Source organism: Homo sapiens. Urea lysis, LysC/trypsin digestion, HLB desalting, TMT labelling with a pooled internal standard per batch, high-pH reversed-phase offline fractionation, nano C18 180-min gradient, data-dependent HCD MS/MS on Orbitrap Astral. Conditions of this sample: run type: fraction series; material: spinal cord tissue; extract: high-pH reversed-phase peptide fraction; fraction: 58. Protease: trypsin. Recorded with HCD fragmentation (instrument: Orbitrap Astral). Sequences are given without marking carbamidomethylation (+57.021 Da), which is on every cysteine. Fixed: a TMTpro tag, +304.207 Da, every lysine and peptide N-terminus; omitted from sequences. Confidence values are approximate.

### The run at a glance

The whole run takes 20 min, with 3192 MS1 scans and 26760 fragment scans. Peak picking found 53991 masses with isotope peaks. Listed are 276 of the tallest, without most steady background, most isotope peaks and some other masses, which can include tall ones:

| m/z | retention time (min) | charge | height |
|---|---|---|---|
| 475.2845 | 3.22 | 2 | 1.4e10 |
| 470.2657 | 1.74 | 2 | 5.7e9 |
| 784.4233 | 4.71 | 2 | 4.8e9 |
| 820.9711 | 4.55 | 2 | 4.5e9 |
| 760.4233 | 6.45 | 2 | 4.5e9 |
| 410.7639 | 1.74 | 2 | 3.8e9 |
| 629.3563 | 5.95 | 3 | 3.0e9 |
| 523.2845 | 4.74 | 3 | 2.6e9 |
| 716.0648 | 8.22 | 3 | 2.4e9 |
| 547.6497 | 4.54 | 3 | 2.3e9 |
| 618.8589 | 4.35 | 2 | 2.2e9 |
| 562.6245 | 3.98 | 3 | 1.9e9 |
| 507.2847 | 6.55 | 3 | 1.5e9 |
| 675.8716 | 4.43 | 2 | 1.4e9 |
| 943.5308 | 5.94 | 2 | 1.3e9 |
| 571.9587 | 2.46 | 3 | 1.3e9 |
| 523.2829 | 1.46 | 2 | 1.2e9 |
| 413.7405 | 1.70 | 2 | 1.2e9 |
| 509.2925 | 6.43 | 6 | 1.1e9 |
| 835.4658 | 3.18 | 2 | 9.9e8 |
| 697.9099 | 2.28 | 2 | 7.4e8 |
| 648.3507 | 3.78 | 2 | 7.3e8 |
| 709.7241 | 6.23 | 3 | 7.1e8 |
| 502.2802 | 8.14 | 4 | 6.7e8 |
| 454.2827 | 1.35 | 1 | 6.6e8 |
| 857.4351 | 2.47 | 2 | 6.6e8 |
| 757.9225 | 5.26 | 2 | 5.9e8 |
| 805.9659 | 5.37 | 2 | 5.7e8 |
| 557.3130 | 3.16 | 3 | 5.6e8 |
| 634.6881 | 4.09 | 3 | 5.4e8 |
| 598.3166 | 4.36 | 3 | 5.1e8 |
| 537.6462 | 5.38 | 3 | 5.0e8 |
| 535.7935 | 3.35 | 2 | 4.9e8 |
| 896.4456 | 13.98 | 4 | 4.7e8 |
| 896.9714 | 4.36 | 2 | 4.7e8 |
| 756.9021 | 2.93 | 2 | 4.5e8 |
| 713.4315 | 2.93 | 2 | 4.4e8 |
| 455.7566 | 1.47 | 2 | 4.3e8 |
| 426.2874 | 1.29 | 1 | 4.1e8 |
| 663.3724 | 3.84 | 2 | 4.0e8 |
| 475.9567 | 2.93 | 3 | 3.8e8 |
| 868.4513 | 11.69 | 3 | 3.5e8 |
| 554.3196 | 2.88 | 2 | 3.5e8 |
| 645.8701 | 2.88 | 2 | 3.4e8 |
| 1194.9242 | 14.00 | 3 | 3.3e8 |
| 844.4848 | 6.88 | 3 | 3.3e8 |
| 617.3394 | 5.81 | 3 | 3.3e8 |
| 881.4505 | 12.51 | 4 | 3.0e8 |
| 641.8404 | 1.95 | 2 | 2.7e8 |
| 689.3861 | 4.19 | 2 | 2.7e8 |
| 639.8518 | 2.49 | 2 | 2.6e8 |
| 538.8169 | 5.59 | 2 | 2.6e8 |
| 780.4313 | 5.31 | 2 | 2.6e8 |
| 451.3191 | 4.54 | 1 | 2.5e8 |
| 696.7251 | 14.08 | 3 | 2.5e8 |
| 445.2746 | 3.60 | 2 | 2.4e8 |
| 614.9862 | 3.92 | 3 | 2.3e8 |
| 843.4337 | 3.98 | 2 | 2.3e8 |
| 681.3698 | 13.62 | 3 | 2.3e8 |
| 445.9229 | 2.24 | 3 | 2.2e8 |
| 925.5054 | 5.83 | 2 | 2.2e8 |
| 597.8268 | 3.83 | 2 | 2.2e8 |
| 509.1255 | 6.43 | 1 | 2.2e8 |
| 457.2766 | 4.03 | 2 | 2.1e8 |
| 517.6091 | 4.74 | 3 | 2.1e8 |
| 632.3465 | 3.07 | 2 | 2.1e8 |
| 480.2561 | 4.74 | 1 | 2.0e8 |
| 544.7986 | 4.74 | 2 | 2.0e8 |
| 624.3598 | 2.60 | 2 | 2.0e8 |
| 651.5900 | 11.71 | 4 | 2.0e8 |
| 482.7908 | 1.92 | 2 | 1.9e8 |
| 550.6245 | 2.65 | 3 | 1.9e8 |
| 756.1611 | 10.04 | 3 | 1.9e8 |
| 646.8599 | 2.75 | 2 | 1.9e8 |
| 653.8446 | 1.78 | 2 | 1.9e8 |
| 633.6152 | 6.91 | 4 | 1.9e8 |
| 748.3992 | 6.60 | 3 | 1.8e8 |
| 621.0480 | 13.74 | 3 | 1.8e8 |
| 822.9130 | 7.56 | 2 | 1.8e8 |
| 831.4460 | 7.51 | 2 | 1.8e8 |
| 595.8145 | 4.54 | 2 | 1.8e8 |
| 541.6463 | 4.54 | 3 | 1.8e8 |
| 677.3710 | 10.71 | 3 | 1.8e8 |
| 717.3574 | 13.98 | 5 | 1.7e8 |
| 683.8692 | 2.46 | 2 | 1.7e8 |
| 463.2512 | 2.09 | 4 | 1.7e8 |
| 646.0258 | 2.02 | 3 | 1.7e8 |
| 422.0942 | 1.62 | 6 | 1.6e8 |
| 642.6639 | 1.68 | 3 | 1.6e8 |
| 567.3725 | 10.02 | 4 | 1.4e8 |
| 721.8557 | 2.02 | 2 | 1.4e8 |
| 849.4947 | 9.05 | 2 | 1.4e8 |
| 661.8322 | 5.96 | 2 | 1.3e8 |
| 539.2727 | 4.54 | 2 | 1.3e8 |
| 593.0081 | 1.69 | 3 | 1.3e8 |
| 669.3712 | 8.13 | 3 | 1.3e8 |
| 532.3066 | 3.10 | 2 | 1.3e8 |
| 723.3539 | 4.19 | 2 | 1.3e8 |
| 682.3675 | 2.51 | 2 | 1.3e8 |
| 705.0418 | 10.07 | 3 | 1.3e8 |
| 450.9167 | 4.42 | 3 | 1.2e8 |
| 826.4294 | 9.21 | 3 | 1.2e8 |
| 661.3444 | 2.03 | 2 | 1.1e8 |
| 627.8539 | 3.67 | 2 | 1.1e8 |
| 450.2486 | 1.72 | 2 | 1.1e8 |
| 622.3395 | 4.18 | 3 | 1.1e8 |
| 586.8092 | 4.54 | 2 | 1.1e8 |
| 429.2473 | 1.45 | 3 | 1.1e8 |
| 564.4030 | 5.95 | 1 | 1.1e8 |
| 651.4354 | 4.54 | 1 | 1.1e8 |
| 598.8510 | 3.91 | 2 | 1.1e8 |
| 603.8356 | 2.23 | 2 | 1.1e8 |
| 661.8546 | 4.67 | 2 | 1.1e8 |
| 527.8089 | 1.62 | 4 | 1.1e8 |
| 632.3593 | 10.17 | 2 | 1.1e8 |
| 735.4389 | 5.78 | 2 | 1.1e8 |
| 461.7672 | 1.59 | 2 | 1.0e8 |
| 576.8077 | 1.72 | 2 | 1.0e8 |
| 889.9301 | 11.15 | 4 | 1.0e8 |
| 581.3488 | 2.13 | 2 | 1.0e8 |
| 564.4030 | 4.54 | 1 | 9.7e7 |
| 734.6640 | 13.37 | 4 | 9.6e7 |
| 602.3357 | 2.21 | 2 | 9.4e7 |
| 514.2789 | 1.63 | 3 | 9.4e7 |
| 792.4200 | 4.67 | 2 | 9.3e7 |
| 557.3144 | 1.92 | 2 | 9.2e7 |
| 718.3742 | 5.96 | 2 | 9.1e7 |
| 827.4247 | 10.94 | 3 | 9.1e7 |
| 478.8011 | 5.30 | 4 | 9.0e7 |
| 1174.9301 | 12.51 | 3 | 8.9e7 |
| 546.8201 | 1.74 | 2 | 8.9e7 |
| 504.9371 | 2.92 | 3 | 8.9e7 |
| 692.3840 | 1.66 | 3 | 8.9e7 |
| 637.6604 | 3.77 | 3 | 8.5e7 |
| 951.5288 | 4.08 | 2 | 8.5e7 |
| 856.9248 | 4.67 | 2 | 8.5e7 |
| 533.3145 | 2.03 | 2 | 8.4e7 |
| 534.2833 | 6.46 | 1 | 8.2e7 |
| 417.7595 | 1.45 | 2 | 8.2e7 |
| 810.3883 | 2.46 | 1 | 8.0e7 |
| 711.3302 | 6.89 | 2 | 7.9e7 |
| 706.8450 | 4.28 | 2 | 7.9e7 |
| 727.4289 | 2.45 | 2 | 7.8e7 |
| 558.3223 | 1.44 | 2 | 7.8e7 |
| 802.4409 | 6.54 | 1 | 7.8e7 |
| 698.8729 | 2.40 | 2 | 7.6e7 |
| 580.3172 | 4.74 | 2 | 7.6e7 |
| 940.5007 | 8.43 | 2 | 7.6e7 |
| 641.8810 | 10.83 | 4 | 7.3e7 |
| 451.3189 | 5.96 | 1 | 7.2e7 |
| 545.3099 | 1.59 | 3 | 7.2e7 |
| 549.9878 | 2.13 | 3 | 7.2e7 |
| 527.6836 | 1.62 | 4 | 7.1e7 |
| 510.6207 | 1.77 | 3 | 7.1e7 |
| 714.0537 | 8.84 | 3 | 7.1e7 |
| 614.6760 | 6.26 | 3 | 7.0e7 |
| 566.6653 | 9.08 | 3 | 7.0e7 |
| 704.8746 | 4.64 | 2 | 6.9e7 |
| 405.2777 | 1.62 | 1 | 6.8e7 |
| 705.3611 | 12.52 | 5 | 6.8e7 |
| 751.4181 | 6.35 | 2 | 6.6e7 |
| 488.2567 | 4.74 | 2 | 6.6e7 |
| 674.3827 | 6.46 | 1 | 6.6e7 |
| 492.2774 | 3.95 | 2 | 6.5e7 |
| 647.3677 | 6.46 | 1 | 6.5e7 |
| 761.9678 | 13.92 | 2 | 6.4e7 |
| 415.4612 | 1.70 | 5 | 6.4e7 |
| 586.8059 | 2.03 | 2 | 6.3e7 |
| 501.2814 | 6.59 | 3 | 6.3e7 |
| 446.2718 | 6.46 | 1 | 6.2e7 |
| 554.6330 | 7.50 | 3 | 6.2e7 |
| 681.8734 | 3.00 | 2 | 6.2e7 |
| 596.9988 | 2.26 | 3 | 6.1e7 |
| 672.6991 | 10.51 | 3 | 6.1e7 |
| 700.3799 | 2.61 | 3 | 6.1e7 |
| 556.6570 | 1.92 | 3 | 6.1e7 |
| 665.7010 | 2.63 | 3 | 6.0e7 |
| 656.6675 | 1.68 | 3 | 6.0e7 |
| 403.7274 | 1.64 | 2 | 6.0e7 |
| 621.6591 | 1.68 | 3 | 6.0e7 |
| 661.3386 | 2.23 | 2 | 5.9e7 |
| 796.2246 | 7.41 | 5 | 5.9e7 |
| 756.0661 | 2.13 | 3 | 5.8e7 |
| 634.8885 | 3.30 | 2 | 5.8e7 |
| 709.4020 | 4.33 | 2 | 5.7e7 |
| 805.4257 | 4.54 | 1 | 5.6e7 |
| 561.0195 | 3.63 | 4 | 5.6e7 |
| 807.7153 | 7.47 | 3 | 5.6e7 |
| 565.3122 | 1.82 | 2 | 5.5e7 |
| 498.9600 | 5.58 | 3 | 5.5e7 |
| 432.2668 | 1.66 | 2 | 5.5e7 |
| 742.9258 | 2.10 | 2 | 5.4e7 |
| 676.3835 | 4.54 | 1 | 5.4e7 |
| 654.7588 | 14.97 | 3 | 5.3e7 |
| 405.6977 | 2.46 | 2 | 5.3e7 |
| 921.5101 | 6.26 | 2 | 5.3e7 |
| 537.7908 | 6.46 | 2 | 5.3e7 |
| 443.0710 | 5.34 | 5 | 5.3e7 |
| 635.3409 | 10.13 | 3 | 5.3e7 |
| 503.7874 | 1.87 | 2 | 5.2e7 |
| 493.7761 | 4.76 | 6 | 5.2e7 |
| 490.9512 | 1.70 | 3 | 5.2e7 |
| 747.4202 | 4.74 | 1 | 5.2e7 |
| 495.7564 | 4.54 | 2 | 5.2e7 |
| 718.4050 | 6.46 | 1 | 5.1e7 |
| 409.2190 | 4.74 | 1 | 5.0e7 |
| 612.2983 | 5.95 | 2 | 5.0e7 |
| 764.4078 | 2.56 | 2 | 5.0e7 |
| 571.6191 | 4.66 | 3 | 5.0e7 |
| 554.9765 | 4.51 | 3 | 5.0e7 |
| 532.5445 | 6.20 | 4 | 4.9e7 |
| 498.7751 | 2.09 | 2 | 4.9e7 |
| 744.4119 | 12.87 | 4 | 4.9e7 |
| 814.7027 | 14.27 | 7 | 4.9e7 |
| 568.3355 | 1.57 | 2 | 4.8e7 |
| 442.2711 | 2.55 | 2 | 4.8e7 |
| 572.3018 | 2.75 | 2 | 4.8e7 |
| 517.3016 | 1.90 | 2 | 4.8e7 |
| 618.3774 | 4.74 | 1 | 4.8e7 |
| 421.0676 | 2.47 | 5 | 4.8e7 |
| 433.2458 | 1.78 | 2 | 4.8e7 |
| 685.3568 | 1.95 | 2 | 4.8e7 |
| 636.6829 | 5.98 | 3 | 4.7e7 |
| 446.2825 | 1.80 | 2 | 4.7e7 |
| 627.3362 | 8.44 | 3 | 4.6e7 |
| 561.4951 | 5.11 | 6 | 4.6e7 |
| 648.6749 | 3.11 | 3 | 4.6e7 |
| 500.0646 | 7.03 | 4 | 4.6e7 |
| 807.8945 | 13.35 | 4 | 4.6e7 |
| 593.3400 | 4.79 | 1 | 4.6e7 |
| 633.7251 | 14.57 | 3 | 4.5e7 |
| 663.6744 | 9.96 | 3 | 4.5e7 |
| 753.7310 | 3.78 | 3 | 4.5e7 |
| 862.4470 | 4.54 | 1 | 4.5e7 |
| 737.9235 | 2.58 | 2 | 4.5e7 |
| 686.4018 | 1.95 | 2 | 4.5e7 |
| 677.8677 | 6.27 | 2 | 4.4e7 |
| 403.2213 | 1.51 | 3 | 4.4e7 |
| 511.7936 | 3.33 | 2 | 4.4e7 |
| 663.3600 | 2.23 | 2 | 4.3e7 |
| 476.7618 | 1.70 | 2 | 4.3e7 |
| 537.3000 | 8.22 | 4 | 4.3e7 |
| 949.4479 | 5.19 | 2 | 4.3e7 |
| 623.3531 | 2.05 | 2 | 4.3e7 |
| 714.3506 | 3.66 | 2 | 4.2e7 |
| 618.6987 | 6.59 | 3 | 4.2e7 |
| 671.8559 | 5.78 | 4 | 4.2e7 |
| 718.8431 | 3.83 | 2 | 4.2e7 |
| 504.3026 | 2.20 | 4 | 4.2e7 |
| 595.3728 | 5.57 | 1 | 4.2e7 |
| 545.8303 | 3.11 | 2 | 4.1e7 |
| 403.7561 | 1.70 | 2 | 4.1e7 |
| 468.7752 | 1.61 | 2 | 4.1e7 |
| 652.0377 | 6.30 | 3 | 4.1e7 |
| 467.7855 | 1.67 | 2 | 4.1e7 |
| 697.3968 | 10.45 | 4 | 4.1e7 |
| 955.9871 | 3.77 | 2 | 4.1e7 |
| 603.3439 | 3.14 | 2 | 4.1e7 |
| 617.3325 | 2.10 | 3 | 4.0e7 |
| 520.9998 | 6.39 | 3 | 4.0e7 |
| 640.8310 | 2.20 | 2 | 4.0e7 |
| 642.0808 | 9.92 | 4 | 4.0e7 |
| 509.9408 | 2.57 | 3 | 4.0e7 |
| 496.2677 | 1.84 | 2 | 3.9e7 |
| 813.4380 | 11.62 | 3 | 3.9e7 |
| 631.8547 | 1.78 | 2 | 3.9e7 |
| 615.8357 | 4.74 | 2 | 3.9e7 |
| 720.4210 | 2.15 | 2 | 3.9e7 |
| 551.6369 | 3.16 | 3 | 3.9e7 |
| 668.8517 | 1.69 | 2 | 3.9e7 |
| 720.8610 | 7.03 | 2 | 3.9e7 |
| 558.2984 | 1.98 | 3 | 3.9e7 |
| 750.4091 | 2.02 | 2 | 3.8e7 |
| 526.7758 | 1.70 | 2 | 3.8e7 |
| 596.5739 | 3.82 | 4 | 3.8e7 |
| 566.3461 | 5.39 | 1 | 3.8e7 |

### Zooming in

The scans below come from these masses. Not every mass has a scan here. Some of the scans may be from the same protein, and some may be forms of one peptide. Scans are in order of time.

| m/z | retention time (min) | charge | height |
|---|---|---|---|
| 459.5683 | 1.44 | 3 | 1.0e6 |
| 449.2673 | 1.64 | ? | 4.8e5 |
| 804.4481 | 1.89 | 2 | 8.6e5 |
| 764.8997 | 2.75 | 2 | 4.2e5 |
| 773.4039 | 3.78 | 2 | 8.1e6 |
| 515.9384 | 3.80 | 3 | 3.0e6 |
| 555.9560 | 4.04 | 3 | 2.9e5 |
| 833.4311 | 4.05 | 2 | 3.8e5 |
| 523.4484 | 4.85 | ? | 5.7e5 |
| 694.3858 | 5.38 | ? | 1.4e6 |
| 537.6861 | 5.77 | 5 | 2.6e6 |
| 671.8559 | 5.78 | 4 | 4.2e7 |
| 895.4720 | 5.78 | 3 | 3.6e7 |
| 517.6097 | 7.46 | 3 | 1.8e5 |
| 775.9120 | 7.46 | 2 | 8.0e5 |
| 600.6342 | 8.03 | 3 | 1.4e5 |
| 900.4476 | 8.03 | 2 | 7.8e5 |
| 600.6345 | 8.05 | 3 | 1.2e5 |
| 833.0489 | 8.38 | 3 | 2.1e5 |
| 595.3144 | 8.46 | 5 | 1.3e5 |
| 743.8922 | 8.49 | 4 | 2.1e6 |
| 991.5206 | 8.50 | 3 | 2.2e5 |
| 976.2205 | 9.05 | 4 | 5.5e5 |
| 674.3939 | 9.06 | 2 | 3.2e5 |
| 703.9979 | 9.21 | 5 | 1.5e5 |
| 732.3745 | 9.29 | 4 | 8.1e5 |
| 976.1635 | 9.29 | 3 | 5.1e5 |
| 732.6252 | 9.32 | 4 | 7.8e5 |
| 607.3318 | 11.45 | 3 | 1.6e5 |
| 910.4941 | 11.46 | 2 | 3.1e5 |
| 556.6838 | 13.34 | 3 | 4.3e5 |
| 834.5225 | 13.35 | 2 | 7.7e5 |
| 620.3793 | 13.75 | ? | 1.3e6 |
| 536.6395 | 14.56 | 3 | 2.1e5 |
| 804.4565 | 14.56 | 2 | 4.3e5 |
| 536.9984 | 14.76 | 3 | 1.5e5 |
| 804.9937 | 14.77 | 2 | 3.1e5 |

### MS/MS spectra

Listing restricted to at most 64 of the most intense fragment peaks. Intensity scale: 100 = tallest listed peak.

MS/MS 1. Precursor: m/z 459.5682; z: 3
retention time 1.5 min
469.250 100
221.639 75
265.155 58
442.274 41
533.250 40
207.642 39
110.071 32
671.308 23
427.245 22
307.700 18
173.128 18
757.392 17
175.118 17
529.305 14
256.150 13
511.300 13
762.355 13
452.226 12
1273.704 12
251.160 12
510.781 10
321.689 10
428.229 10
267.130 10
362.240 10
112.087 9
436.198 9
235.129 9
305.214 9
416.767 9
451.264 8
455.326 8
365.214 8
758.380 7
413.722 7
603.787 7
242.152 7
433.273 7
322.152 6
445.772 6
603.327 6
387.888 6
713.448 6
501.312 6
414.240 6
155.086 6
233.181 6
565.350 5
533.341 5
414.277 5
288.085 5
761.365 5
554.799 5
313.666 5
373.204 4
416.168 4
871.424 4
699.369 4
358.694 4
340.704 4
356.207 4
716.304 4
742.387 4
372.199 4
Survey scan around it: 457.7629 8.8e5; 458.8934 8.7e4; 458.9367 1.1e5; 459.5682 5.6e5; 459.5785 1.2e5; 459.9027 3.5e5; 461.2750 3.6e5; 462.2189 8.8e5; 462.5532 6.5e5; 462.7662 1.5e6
ID: HSLSDPNM[Oxidation]R
Confidence: 0.99
Competing matches: none close
Labelled peaks:
ion	m/z
imm H	110.07
imm R-NH3	112.09
y1	175.12
b1 2+	221.64
y4-CH4SO 2+	235.13
b2-H2O 2+	256.15
b2 2+	265.16
y4 2+	267.13
intact tag	305.21
y2	322.15
b4-H2O 2+	356.21
b4 2+	365.21
y3-CH4SO	372.20
b5-H2O 2+	413.72
a1	414.28
y3	436.20
b1	442.27
y4-CH4SO	469.25
a2	501.31
b2-H2O	511.30
b2	529.31
y4	533.25
y6-CH4SO	671.31
y8-CH4SO	871.42

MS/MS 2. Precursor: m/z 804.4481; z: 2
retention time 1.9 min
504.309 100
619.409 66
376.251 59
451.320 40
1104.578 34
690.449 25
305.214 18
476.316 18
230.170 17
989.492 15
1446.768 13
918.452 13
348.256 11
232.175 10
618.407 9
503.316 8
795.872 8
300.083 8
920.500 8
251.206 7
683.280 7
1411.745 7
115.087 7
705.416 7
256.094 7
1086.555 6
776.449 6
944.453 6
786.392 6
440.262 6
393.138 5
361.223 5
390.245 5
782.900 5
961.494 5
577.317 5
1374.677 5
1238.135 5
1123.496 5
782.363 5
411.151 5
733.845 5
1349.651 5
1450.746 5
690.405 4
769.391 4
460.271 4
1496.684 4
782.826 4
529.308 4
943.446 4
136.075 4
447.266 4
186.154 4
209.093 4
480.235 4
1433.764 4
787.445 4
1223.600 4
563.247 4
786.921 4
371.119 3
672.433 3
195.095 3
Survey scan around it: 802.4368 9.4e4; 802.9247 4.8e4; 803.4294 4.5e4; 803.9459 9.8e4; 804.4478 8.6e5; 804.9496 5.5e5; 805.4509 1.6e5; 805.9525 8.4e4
ID: AQPSDN[Deamidated]APAK
Confidence: 0.95
Competing matches: none close
Labelled peaks:
ion	m/z
intact tag	305.21
a1	348.26
b1	376.25
y1	451.32
a2	476.32
b2	504.31
y3	619.41
y4-H2O	672.43
y4	690.45
b5-NH3	786.39
b6	918.45
y6	920.50
a7	961.49
b7	989.49
b8	1086.56
y8	1104.58

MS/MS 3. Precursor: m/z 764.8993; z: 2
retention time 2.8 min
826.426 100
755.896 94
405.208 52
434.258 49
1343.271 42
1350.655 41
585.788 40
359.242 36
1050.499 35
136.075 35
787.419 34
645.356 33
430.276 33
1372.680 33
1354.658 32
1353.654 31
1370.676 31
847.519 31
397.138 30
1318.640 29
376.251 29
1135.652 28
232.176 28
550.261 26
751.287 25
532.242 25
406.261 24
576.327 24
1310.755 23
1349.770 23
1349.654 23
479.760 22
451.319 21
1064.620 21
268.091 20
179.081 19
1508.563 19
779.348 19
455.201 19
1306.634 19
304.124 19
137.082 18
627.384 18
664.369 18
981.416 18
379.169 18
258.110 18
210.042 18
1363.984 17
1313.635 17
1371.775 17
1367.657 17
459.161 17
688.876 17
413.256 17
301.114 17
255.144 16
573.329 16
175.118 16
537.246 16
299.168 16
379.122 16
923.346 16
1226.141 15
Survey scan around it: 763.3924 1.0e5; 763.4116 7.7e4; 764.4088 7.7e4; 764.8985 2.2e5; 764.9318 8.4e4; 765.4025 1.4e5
ID: FDSWAGMALAR
Confidence: 0.90
Competing matches: none close
Labelled peaks:
ion	m/z
y1	175.12
y3	359.24
y4-NH3	413.26
y4	430.28
precursor-H2O 2+	755.90
b10	1354.66

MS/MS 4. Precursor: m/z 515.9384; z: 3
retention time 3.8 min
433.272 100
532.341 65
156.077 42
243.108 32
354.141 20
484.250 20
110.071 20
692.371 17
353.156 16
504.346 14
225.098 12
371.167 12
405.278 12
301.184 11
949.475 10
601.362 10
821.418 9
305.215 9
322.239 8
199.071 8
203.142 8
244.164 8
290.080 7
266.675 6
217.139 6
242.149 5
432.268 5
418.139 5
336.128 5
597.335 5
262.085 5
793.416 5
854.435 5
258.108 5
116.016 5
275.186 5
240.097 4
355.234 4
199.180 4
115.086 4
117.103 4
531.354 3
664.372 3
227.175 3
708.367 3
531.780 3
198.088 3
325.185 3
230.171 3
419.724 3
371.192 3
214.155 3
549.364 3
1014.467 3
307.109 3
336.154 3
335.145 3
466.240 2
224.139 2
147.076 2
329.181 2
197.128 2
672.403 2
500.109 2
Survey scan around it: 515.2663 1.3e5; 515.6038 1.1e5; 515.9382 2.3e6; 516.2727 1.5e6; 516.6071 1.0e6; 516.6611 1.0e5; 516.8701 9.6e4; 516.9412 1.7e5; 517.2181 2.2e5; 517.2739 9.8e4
ID: QVCEQLIQSH
Confidence: 0.99
Competing matches: none close
Labelled peaks:
ion	m/z
imm H	110.07
y1	156.08
int. LI-CO	199.18
int. QL-CO	214.16
y2-H2O	225.10
int. LI	227.18
int. EQ-H2O	240.10
int. QL	242.15
y2	243.11
int. EQ	258.11
int. CE-CO	262.09
int. CE	290.08
intact tag	305.22
int. IQS	329.18
y3-H2O	353.16
y3-NH3	354.14
int. QLI	355.23
y3	371.17
int. EQL	371.19
a1	405.28
int. CEQ	418.14
b1	433.27
y4-H2O	466.24
y4	484.25
a2	504.35
b2	532.34
y5	597.34
a3	664.37
b3	692.37
y6-NH3	708.37
a4	793.42
b4	821.42
y7	854.44
b5	949.48
y8	1014.47

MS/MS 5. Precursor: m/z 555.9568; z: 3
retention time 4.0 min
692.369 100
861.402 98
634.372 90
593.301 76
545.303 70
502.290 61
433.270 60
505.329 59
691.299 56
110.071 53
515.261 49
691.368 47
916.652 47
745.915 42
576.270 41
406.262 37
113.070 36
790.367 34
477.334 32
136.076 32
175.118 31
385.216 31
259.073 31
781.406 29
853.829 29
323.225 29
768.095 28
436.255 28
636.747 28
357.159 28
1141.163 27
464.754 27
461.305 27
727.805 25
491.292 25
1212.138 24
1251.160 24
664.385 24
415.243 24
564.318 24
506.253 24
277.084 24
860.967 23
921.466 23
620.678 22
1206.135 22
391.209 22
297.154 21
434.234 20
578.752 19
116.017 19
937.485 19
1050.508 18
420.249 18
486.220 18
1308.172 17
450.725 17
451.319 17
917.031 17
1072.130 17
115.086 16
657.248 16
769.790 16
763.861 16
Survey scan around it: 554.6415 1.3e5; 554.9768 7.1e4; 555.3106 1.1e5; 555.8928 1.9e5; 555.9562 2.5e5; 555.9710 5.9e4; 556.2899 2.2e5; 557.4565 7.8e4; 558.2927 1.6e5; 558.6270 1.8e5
ID: GACVLAVDENASR
Confidence: 0.99
Competing matches: none close
Labelled peaks:
ion	m/z
y1	175.12
b2	433.27
y5	576.27
b3	593.30
y6	691.30
b4	692.37
y7	790.37
y8	861.40

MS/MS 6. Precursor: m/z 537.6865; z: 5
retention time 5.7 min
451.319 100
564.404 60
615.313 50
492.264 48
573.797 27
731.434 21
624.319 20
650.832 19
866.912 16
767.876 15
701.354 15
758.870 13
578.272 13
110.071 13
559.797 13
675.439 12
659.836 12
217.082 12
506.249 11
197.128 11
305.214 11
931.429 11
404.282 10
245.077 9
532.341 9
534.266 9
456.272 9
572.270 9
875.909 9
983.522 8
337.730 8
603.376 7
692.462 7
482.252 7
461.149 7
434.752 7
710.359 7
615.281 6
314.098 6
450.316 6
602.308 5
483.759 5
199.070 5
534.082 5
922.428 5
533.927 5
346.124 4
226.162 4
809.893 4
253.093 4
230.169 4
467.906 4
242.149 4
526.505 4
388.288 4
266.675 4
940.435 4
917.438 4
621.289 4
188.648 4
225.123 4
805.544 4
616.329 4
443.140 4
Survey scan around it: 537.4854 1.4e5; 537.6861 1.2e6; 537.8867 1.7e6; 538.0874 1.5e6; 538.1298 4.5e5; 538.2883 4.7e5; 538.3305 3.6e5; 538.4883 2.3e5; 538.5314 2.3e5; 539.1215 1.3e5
ID: VQAQHDYTATDTDELQLK
Confidence: 0.99
Competing matches: none close
Labelled peaks:
ion	m/z
imm H	110.07
int. TD-H2O	199.07
int. TD	217.08
y1 2+	226.16
int. LQ	242.15
int. DE	245.08
int. HD	253.09
intact tag	305.21
int. TDE	346.12
b1	404.28
b5 2+	434.75
y1	451.32
int. DTDE	461.15
b6 2+	492.26
b2	532.34
precursor-H2O 5+	534.08
y2	564.40
b7 2+	573.80
b3	603.38
b8-H2O 2+	615.31
b8 2+	624.32
b9-H2O 2+	650.83
b9 2+	659.84
y3-NH3	675.44
y3	692.46
b10-H2O 2+	701.35
b10 2+	710.36
b4	731.43
b11-H2O 2+	758.87
b11 2+	767.88
y4	805.54
b12-NH3 2+	809.89
b13-H2O 2+	866.91
b13 2+	875.91
b14-H2O 2+	931.43
b14 2+	940.44
b6	983.52

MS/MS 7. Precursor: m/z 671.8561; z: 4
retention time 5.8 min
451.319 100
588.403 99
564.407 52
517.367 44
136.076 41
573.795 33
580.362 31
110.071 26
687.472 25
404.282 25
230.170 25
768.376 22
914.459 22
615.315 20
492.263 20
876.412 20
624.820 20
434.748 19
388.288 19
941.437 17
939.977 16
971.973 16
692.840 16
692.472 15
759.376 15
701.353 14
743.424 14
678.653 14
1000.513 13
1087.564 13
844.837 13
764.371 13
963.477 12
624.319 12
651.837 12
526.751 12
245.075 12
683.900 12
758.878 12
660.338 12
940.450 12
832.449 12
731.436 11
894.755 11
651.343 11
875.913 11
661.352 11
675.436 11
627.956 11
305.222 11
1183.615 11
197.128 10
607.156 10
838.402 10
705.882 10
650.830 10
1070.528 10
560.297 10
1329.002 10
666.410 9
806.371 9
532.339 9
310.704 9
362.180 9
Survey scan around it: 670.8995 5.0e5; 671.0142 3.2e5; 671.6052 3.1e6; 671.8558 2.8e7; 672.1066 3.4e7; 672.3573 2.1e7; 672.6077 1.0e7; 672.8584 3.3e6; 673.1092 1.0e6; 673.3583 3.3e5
Same neutral mass as scan 6, at another charge and at about the same time. Recurring here: that scan's b4, b5 2+, b6 2+, b7 2+, b8 2+, b13 2+, y1 and y2.
ID: VQAQHDYTATDTDELQLK
Confidence: 0.99
Competing matches: none close
Labelled peaks:
ion	m/z
imm H	110.07
imm Y	136.08
b1	404.28
b5 2+	434.75
y1	451.32
b6 2+	492.26
b2	532.34
y2	564.41
b7 2+	573.80
b8-H2O 2+	615.32
b8 2+	624.32
b9-H2O 2+	650.83
y3-NH3	675.44
b10-H2O 2+	701.35
b4	731.44
b13 2+	875.91
b13 2+ isotope	876.41

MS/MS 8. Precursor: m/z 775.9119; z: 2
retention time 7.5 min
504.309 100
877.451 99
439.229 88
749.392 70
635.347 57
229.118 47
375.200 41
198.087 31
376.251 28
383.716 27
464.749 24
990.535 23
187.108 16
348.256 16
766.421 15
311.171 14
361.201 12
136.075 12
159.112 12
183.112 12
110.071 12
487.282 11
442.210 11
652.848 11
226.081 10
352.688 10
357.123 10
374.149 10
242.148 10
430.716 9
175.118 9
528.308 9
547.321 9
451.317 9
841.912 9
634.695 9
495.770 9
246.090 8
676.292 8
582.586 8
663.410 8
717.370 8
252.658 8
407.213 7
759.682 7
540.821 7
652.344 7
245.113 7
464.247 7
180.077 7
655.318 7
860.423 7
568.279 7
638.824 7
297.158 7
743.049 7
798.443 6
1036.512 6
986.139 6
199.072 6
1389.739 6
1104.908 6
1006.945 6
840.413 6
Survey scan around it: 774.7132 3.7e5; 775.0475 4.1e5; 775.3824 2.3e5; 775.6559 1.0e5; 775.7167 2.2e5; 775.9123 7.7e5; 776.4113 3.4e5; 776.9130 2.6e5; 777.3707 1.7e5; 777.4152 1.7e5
ID: AQMNQIQSVEV
Confidence: 0.99
Competing matches: none close
Labelled peaks:
ion	m/z
int. SV-CO	159.11
int. SV	187.11
y2-H2O	229.12
int. QI	242.15
int. MN	246.09
a1	348.26
int. QMN	374.15
b1	376.25
b2-NH3	487.28
b2	504.31
b3	635.35
b4	749.39
b5-NH3	860.42
b5	877.45
b6	990.54

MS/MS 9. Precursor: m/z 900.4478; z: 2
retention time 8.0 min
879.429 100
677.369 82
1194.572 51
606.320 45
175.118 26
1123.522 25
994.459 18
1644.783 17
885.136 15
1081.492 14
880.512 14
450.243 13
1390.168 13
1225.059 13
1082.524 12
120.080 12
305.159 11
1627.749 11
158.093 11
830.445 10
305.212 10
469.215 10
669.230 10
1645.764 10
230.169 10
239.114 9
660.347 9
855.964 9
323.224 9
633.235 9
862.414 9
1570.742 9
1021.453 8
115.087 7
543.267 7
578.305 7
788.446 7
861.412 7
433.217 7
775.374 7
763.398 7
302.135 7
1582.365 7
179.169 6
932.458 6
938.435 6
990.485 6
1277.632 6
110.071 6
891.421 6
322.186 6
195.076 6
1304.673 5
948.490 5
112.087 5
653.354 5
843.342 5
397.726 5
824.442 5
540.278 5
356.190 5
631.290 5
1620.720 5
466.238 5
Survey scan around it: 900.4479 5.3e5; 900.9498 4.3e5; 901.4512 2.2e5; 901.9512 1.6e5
ID: WDISDSDVQQFR
Confidence: 0.99
Competing matches: none close
Labelled peaks:
ion	m/z
imm R-NH3	112.09
imm F	120.08
y1-NH3	158.09
y1	175.12
int. SDV	302.14
y2-NH3	305.16
intact tag	305.21
y2	322.19
int. VQQ	356.19
y3-NH3	433.22
y3	450.24
y4	578.31
b2	606.32
y5-NH3	660.35
y5	677.37
y6-NH3	775.37
y7-H2O	861.41
y7-NH3	862.41
y7	879.43
b6-H2O	990.49
y8	994.46
y9	1081.49
b7	1123.52
y10	1194.57

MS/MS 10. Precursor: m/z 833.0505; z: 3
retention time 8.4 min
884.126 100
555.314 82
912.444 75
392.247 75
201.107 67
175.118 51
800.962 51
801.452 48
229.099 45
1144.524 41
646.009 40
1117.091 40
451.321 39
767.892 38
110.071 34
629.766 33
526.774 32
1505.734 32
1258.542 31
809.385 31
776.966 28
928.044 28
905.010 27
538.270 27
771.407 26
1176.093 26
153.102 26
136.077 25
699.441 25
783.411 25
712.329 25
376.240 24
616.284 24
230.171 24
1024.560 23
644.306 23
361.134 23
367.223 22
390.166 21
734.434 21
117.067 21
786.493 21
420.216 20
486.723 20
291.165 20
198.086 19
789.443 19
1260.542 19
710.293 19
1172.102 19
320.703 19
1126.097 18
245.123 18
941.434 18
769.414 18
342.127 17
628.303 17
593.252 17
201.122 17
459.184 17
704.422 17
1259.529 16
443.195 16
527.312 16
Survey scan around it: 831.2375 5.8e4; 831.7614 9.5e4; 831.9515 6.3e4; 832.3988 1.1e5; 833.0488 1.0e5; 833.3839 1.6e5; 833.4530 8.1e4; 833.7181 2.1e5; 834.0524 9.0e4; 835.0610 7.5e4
ID: SYPMEPMVN[Deamidated]GGGYPYESASR
Confidence: 0.80
Competing matches: none close
Labelled peaks:
ion	m/z
imm Y	136.08
y1	175.12
y2-NH3	245.12
int. PYE	390.17
b1	392.25
y4	420.22
int. PMVN[Deamidated]	443.20
y8 2+	486.72
a2	527.31
b2	555.31
y12 2+	629.77
y6	712.33
b4	783.41
y7	809.39
b5	912.44
y12	1258.54

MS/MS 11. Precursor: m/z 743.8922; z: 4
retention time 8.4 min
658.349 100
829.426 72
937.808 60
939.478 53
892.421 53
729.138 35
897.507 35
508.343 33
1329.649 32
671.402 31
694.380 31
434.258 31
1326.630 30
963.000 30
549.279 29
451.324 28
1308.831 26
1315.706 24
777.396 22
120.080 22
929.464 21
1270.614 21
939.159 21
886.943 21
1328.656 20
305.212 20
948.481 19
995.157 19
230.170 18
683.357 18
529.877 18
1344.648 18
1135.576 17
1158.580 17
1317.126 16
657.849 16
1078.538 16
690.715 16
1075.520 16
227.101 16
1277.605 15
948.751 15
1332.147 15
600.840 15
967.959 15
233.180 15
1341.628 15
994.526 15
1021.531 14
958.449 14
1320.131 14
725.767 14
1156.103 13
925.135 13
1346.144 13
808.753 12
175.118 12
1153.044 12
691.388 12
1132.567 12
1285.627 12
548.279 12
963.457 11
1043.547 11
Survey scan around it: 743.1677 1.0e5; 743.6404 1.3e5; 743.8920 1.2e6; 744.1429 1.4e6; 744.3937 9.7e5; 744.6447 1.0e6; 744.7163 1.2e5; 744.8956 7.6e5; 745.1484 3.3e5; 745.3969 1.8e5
ID: EDLDDAFKDDRFPEYGK
Confidence: 0.99
Competing matches: none close
Labelled peaks:
ion	m/z
imm F	120.08
int. PE	227.10
intact tag	305.21
b1	434.26
y1	451.32
y2	508.34
b2	549.28
y7 2+	600.84
y8 2+	658.35
y3	671.40
y12 3+	694.38
b4	777.40
y15 3+	808.75
b9 2+	829.43
b10 2+	886.94
b5	892.42
y5	897.51
b6	963.46
b13-NH3 2+	1078.54
y14 2+	1156.10
y8	1315.71

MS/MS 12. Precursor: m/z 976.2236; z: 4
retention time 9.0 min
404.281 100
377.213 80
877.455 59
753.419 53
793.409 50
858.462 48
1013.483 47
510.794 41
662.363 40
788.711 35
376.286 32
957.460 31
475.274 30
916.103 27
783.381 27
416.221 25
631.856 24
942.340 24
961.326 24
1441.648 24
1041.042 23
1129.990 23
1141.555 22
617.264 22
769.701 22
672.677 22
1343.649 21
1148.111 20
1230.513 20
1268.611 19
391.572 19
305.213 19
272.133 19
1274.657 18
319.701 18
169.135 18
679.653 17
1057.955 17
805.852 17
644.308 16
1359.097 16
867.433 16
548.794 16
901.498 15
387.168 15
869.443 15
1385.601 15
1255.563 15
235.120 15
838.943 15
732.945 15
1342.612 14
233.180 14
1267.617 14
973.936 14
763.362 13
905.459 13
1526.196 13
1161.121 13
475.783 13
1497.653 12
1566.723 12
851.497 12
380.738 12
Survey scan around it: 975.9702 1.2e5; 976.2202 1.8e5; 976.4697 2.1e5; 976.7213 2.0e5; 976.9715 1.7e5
ID: VPHDPVALEEHFRDDDEGPVSNQGYMPYLNR selected as M+1
Confidence: 0.90
Competing matches: none close
Labelled peaks:
ion	m/z
y2-NH3	272.13
intact tag	305.21
b3 2+	319.70
a1	376.29
b4 2+	377.21
b1	404.28
b6 2+	475.27
b7 2+	510.79
b9 2+	631.86
y5	662.36
b4	753.42
y6	793.41
y8	1013.48
y9	1141.56
y21 2+	1255.56
y11	1342.61
y26 2+	1526.20

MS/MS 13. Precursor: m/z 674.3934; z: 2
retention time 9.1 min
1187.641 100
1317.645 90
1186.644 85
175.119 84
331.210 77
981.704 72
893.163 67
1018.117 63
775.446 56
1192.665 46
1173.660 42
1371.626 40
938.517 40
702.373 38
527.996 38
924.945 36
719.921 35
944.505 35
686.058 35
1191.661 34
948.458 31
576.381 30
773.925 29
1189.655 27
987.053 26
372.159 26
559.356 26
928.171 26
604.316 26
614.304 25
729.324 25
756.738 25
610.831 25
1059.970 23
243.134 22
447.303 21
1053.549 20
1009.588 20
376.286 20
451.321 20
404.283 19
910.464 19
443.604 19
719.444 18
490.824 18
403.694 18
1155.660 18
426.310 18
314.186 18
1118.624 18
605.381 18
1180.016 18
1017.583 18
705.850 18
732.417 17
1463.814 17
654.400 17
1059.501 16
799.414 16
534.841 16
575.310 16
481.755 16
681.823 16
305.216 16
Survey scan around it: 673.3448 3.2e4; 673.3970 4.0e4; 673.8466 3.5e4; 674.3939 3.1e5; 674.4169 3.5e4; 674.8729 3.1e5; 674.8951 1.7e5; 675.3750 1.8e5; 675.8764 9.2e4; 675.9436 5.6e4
ID: VLEELEGVR
Confidence: 0.98
Competing matches: none close
Labelled peaks:
ion	m/z
y1	175.12
intact tag	305.22
y3-NH3	314.19
y3	331.21
a1	376.29
b1	404.28
y6	702.37
b4	775.45
y8	944.51
b6	1017.58
b8-H2O	1155.66
b8	1173.66

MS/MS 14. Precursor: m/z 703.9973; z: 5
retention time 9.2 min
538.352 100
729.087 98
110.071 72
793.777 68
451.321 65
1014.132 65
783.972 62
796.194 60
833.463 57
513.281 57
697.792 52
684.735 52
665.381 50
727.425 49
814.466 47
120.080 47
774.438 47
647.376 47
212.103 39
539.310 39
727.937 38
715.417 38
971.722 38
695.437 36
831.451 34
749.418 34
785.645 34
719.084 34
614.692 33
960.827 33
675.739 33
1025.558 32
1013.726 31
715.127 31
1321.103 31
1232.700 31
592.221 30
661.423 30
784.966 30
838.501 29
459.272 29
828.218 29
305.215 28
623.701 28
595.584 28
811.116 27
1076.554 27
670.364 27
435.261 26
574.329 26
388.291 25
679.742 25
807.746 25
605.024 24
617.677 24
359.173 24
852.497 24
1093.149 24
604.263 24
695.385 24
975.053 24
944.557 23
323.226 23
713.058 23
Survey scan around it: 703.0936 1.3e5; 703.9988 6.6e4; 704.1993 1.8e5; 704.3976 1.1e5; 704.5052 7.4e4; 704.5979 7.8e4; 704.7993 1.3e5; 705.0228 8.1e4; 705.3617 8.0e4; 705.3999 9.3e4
ID: MNNKPLFLHHVIMHGIPNFESK
Confidence: 0.90
Competing matches: none close
Labelled peaks:
ion	m/z
imm H	110.07
imm F	120.08
intact tag	305.22
int. PNF	359.17
y1	451.32
y6 2+	513.28
y2	538.35
b11 3+	647.38
b7 2+	727.43
b14 3+	774.44
b8 2+	783.97
y4	814.47
b9 2+	852.50
y6	1025.56

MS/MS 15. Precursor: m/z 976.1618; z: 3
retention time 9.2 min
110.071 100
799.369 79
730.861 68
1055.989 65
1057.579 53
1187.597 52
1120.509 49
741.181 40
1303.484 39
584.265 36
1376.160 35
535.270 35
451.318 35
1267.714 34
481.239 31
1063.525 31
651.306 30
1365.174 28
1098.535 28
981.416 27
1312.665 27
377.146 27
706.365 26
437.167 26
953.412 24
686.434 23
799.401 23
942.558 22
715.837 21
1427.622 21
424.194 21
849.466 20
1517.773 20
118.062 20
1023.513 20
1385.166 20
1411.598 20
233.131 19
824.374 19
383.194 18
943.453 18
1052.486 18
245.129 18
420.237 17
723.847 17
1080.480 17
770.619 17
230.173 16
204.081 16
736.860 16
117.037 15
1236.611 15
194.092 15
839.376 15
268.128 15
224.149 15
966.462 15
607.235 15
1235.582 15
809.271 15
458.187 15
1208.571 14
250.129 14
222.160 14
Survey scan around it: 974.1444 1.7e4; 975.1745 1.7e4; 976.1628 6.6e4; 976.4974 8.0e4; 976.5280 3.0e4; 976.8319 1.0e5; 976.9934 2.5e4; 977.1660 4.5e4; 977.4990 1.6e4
ID: DDGMEEVVGHTQGPLDGSLYAK
Confidence: 0.90
Competing matches: none close
Labelled peaks:
ion	m/z
imm H	110.07
int. GPLD	383.19
b1	420.24
int. GHTQ	424.19
y1	451.32
b2	535.27
y6	942.56
a6	953.41
b6	981.42
a7	1052.49
b18-H2O 2+	1055.99
y7	1057.58
b7	1080.48
y20-H2O 2+	1187.60
y9	1267.71

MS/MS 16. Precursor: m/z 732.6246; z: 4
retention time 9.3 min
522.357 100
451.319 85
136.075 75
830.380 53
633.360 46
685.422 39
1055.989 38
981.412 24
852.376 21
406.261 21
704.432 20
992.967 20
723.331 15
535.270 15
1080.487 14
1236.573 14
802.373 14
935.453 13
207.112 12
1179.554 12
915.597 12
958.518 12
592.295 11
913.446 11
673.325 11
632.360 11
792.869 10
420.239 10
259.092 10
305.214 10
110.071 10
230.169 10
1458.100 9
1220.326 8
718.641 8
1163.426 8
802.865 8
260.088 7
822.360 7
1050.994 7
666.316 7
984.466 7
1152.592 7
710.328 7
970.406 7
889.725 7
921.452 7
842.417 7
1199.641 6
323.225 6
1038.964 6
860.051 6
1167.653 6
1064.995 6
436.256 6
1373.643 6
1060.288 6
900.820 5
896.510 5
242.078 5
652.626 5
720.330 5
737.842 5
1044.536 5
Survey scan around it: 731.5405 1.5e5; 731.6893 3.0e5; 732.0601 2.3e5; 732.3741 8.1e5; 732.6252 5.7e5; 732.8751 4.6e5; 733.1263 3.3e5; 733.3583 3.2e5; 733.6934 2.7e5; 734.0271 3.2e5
ID: DDGMEEVVGHTQGPLDGSLYAK selected as M+1
Confidence: 0.99
Competing matches: none close
Labelled peaks:
ion	m/z
imm H	110.07
imm Y	136.08
int. DGS-H2O	242.08
int. EE	259.09
int. DGS	260.09
intact tag	305.21
b1	420.24
y1	451.32
y2	522.36
b2	535.27
b3	592.30
y3	685.42
b4	723.33
b11 2+	737.84
b12-H2O 2+	792.87
b13 2+	830.38
b5	852.38
b15 2+	935.45
b6	981.41
b16-NH3 2+	984.47
b16 2+	992.97
b18-H2O 2+	1055.99
b18 2+	1065.00
b7	1080.49
b8	1179.55
b9	1236.57
b10	1373.64

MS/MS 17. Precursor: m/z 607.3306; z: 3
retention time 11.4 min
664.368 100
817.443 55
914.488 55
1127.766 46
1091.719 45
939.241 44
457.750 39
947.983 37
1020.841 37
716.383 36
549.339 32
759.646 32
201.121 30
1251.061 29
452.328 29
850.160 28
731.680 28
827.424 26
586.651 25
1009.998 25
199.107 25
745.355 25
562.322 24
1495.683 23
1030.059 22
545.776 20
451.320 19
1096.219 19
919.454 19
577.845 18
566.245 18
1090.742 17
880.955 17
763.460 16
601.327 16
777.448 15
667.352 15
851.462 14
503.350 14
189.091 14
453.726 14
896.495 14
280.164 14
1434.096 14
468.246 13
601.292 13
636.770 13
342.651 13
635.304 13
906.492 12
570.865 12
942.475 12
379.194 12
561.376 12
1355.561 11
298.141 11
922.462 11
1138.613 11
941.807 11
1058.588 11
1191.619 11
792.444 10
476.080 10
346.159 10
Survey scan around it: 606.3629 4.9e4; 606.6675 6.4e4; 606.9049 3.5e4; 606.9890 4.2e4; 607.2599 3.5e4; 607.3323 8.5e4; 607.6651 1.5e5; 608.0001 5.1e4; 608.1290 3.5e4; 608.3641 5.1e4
ID: MIDLEPTVVDEVR
Confidence: 0.99
Competing matches: none close
Labelled peaks:
ion	m/z
y8 2+	457.75
b2	549.34
precursor-H2O 3+	601.33
b3	664.37
y6	716.38
b4	777.45
y7	817.44
y8-H2O	896.50
b5	906.49
y8	914.49
y10-H2O	1138.61

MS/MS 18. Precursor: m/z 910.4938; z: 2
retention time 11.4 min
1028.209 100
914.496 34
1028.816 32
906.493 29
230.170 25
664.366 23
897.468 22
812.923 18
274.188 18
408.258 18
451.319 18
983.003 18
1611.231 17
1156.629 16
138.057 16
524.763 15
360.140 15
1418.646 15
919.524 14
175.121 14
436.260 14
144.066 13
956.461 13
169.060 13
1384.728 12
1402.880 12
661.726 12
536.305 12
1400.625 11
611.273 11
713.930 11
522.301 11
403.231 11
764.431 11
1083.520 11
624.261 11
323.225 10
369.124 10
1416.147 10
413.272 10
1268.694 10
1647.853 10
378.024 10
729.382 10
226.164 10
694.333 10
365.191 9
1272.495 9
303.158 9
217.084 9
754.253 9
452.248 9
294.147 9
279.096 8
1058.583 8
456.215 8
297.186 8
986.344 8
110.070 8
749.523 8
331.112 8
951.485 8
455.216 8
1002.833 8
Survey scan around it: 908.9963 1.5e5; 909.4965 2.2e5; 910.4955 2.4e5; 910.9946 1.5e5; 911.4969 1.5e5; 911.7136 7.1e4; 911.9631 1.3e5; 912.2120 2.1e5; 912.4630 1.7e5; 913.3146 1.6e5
The same neutral mass as scan 17, at another charge and at about the same time. Shared peaks include that scan's b3, b5 and y8.
ID: MIDLEPTVVDEVR
Confidence: 0.99
Competing matches: none close
Labelled peaks:
ion	m/z
y1	175.12
y2	274.19
y3	403.23
a1	408.26
b1	436.26
int. DLEP	455.22
b3	664.37
y8-NH3	897.47
b5	906.49
y8	914.50
y10	1156.63
y12	1384.73

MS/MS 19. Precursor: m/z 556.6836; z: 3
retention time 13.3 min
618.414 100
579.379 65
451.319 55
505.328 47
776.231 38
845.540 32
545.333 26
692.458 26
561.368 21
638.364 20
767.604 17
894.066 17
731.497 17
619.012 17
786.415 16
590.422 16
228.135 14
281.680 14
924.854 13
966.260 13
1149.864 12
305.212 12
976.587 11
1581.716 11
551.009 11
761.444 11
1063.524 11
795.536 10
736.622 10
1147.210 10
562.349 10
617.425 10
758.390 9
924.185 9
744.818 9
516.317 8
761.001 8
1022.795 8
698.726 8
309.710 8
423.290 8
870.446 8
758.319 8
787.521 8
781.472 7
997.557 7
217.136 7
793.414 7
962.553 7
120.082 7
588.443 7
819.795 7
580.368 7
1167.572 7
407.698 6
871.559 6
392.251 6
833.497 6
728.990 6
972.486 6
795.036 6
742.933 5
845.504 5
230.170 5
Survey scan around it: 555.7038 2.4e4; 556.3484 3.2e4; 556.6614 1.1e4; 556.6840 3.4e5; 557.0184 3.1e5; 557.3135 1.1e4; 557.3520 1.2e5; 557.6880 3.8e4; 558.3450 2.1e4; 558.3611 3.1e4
ID: SLLLNMLQK
Confidence: 0.99
Competing matches: none close
Labelled peaks:
ion	m/z
int. LN	228.14
y2-NH3 2+	281.68
intact tag	305.21
b1	392.25
y1	451.32
b2	505.33
precursor-NH3 3+	551.01
y2-H2O	561.37
y2-NH3	562.35
y2	579.38
a3	590.42
b3	618.41
y3	692.46
b4	731.50
b5	845.54
b6	976.59

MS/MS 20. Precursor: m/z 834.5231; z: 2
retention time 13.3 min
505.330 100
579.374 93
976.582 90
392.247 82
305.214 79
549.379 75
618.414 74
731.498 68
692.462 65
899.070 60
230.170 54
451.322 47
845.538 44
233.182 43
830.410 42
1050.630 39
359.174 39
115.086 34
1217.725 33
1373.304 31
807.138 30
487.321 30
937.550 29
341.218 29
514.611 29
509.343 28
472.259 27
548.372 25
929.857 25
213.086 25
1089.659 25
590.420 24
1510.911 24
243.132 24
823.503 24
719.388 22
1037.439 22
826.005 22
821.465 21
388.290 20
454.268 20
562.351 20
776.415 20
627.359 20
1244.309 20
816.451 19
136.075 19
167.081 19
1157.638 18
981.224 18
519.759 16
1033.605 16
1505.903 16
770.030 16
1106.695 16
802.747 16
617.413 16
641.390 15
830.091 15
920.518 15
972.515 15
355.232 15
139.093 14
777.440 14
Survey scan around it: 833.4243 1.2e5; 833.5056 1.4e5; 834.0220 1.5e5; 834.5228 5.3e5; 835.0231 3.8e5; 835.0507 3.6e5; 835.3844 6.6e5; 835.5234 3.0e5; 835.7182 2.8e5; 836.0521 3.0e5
The same neutral mass as scan 19, in a different charge state and at about the same time. Shared peaks include that scan's b2, b3, b4, b5, b6, y1, y2 and y3.
ID: SLLLNMLQK
Confidence: 0.99
Competing matches: none close
Labelled peaks:
ion	m/z
intact tag	305.21
int. LLN	341.22
int. LNM	359.17
b1	392.25
y1	451.32
int. LLNM	472.26
b2-H2O	487.32
b2	505.33
y2-NH3	562.35
y2	579.37
a3	590.42
b3	618.41
y3	692.46
b4	731.50
y4	823.50
precursor-NH3 2+	826.01
b5	845.54
y5-NH3	920.52
y5	937.55
b6	976.58
y6-NH3	1033.61
y6	1050.63
b7	1089.66
b8	1217.73

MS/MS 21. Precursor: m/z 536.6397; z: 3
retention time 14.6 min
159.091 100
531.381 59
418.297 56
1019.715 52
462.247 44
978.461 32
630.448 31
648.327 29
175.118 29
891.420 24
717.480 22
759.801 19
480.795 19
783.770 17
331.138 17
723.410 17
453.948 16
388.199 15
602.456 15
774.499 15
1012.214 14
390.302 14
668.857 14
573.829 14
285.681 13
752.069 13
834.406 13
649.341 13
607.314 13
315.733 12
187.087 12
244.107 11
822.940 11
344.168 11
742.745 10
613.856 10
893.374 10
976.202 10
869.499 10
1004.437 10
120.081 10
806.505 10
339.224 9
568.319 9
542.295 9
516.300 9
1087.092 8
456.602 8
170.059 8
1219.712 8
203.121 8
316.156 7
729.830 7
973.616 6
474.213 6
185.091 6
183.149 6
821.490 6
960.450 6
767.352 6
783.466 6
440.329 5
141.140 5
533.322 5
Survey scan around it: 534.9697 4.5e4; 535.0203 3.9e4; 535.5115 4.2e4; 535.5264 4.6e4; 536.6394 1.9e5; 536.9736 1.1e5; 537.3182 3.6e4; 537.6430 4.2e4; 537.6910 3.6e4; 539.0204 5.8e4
ID: LLVSGWWGMVR
Confidence: 0.99
Competing matches: none close
Labelled peaks:
ion	m/z
imm W	159.09
y1	175.12
int. GW	244.11
y5-NH3 2+	316.16
int. SGW	331.14
y3-NH3	388.20
a1	390.30
b1	418.30
y4	462.25
int. WGMV	474.21
b2	531.38
a3	602.46
b3	630.45
y5	648.33
b4	717.48
b5	774.50
y6	834.41
y7	891.42
y8-H2O	960.45
y8	978.46

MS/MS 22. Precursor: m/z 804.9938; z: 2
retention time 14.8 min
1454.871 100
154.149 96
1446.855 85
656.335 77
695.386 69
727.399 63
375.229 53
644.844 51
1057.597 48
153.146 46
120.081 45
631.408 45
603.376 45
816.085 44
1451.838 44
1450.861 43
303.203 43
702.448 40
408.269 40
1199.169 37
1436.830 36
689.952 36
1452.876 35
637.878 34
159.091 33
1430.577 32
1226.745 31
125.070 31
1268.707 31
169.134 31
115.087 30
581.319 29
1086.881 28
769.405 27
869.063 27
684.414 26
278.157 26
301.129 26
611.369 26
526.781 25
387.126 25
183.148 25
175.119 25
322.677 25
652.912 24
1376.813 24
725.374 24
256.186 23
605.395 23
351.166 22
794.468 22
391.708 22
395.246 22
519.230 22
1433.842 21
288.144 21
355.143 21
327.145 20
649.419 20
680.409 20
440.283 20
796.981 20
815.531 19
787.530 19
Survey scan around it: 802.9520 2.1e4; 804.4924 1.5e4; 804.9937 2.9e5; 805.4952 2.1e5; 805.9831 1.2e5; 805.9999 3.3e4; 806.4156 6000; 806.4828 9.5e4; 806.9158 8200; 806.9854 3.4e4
ID: ALNVLVPIFYR
Confidence: 0.90
Competing matches: none close
Labelled peaks:
ion	m/z
imm F	120.08
y1	175.12
b3	603.38
y5	695.39
b4	702.45
a5	787.53
b5	815.53

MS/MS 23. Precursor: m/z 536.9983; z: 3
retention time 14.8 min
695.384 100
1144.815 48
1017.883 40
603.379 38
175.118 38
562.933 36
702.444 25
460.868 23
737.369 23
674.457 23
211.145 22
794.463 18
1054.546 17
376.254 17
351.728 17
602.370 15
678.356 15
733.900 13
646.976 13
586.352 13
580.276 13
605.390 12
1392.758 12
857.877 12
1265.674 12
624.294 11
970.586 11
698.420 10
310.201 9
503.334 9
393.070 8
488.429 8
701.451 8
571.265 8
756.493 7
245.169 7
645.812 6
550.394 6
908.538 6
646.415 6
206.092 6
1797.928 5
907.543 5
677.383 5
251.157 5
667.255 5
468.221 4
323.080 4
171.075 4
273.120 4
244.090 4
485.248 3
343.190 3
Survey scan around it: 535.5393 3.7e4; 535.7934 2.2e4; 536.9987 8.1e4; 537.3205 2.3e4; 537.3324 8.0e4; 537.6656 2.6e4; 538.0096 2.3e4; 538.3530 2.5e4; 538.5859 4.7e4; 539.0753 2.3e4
Same neutral mass as scan 22, in a different charge state and at about the same time. The peaks in common include that scan's b3, b4, y1 and y5.
ID: ALNVLVPIFYR
Confidence: 0.99
Competing matches: none close
Labelled peaks:
ion	m/z
y1	175.12
b1	376.25
y3-NH3	468.22
y3	485.25
b3-NH3	586.35
b3	603.38
y5-NH3	678.36
y5	695.38
b4	702.44
y6	794.46
y7	907.54
y7 isotope	908.54

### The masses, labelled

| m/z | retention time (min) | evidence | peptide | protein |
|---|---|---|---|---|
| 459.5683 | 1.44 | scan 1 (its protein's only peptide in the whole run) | HSLSDPNM[Oxidation]R | NRBP2 (rests on one peptide) |
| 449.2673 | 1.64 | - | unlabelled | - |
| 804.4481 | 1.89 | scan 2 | AQPSDN[Deamidated]APAK | BIN1 |
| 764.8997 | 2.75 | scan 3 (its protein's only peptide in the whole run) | FDSWAGMALAR | CABIN1 (rests on one peptide) |
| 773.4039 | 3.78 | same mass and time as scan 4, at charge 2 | QVCEQLIQSH | COL14A1 |
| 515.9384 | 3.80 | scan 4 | QVCEQLIQSH | COL14A1 |
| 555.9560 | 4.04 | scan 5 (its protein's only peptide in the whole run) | GACVLAVDENASR | ANKRD44 (rests on one peptide) |
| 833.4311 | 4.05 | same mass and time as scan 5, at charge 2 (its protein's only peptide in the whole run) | GACVLAVDENASR | ANKRD44 (rests on one peptide) |
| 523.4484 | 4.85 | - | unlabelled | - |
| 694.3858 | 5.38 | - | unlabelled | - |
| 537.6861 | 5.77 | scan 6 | VQAQHDYTATDTDELQLK | BIN1 |
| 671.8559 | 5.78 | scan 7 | VQAQHDYTATDTDELQLK | BIN1 |
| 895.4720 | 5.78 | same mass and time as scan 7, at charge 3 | VQAQHDYTATDTDELQLK | BIN1 |
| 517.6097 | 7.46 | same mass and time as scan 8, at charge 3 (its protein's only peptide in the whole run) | AQMNQIQSVEV | EPHB2 (rests on one peptide) |
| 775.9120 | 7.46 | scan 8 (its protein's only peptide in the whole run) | AQMNQIQSVEV | EPHB2 (rests on one peptide) |
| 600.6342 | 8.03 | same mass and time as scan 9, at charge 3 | WDISDSDVQQFR | COL14A1 |
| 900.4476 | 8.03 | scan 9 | WDISDSDVQQFR | COL14A1 |
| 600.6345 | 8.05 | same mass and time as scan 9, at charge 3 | WDISDSDVQQFR | COL14A1 |
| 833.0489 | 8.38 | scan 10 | SYPMEPMVN[Deamidated]GGGYPYESASR (uncertain) | TNS1, if the peptide is right |
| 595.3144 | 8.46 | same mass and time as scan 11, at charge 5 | EDLDDAFKDDRFPEYGK | TNS1 |
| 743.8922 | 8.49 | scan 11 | EDLDDAFKDDRFPEYGK | TNS1 |
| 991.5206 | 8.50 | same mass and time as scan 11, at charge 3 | EDLDDAFKDDRFPEYGK | TNS1 |
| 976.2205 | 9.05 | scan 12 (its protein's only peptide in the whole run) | VPHDPVALEEHFRDDDEGPVSNQGYMPYLNR selected as M+1 | SWAP70 (rests on one peptide) |
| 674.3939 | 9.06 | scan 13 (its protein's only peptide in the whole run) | VLEELEGVR | PI4KA (rests on one peptide) |
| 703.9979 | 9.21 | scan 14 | MNNKPLFLHHVIMHGIPNFESK | TNS1 |
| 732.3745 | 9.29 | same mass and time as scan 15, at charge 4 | DDGMEEVVGHTQGPLDGSLYAK | TNS1 |
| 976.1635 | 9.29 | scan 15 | DDGMEEVVGHTQGPLDGSLYAK | TNS1 |
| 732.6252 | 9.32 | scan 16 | DDGMEEVVGHTQGPLDGSLYAK selected as M+1 | TNS1 |
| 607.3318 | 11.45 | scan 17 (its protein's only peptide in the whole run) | MIDLEPTVVDEVR | TUBA8 (rests on one peptide) |
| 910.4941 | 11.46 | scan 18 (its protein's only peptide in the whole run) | MIDLEPTVVDEVR | TUBA8 (rests on one peptide) |
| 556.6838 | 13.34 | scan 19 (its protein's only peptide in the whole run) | SLLLNMLQK | CTIF (rests on one peptide) |
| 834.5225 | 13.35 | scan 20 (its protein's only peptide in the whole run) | SLLLNMLQK | CTIF (rests on one peptide) |
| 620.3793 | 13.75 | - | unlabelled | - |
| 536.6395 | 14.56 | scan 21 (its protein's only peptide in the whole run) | LLVSGWWGMVR | TM7SF2 (rests on one peptide) |
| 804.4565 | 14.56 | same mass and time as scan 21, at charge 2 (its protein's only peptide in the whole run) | LLVSGWWGMVR | TM7SF2 (rests on one peptide) |
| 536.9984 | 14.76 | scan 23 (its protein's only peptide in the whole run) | ALNVLVPIFYR | ABCB6 (rests on one peptide) |
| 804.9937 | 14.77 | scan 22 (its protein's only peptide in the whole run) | ALNVLVPIFYR | ABCB6 (rests on one peptide) |

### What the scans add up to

- Scans 2, 6 and 7: 2 peptides of Myc box-dependent-interacting protein 1 (BIN1, O00499). These scans cover residues 283-292 and 525-542 of its 593 residues.
- Scans 4 and 9: 2 peptides of Collagen alpha-1(XIV) chain (COL14A1, Q05707). These scans cover residues 755-766 and 1622-1631 of its 1796 residues.
- Scans 11, 14, 15 and 16: 3 peptides of Tensin-1 (TNS1, Q9HBL0). These scans cover residues 304-325, 408-424 and 472-493 of its 1839 residues. Scan 10 may belong here too.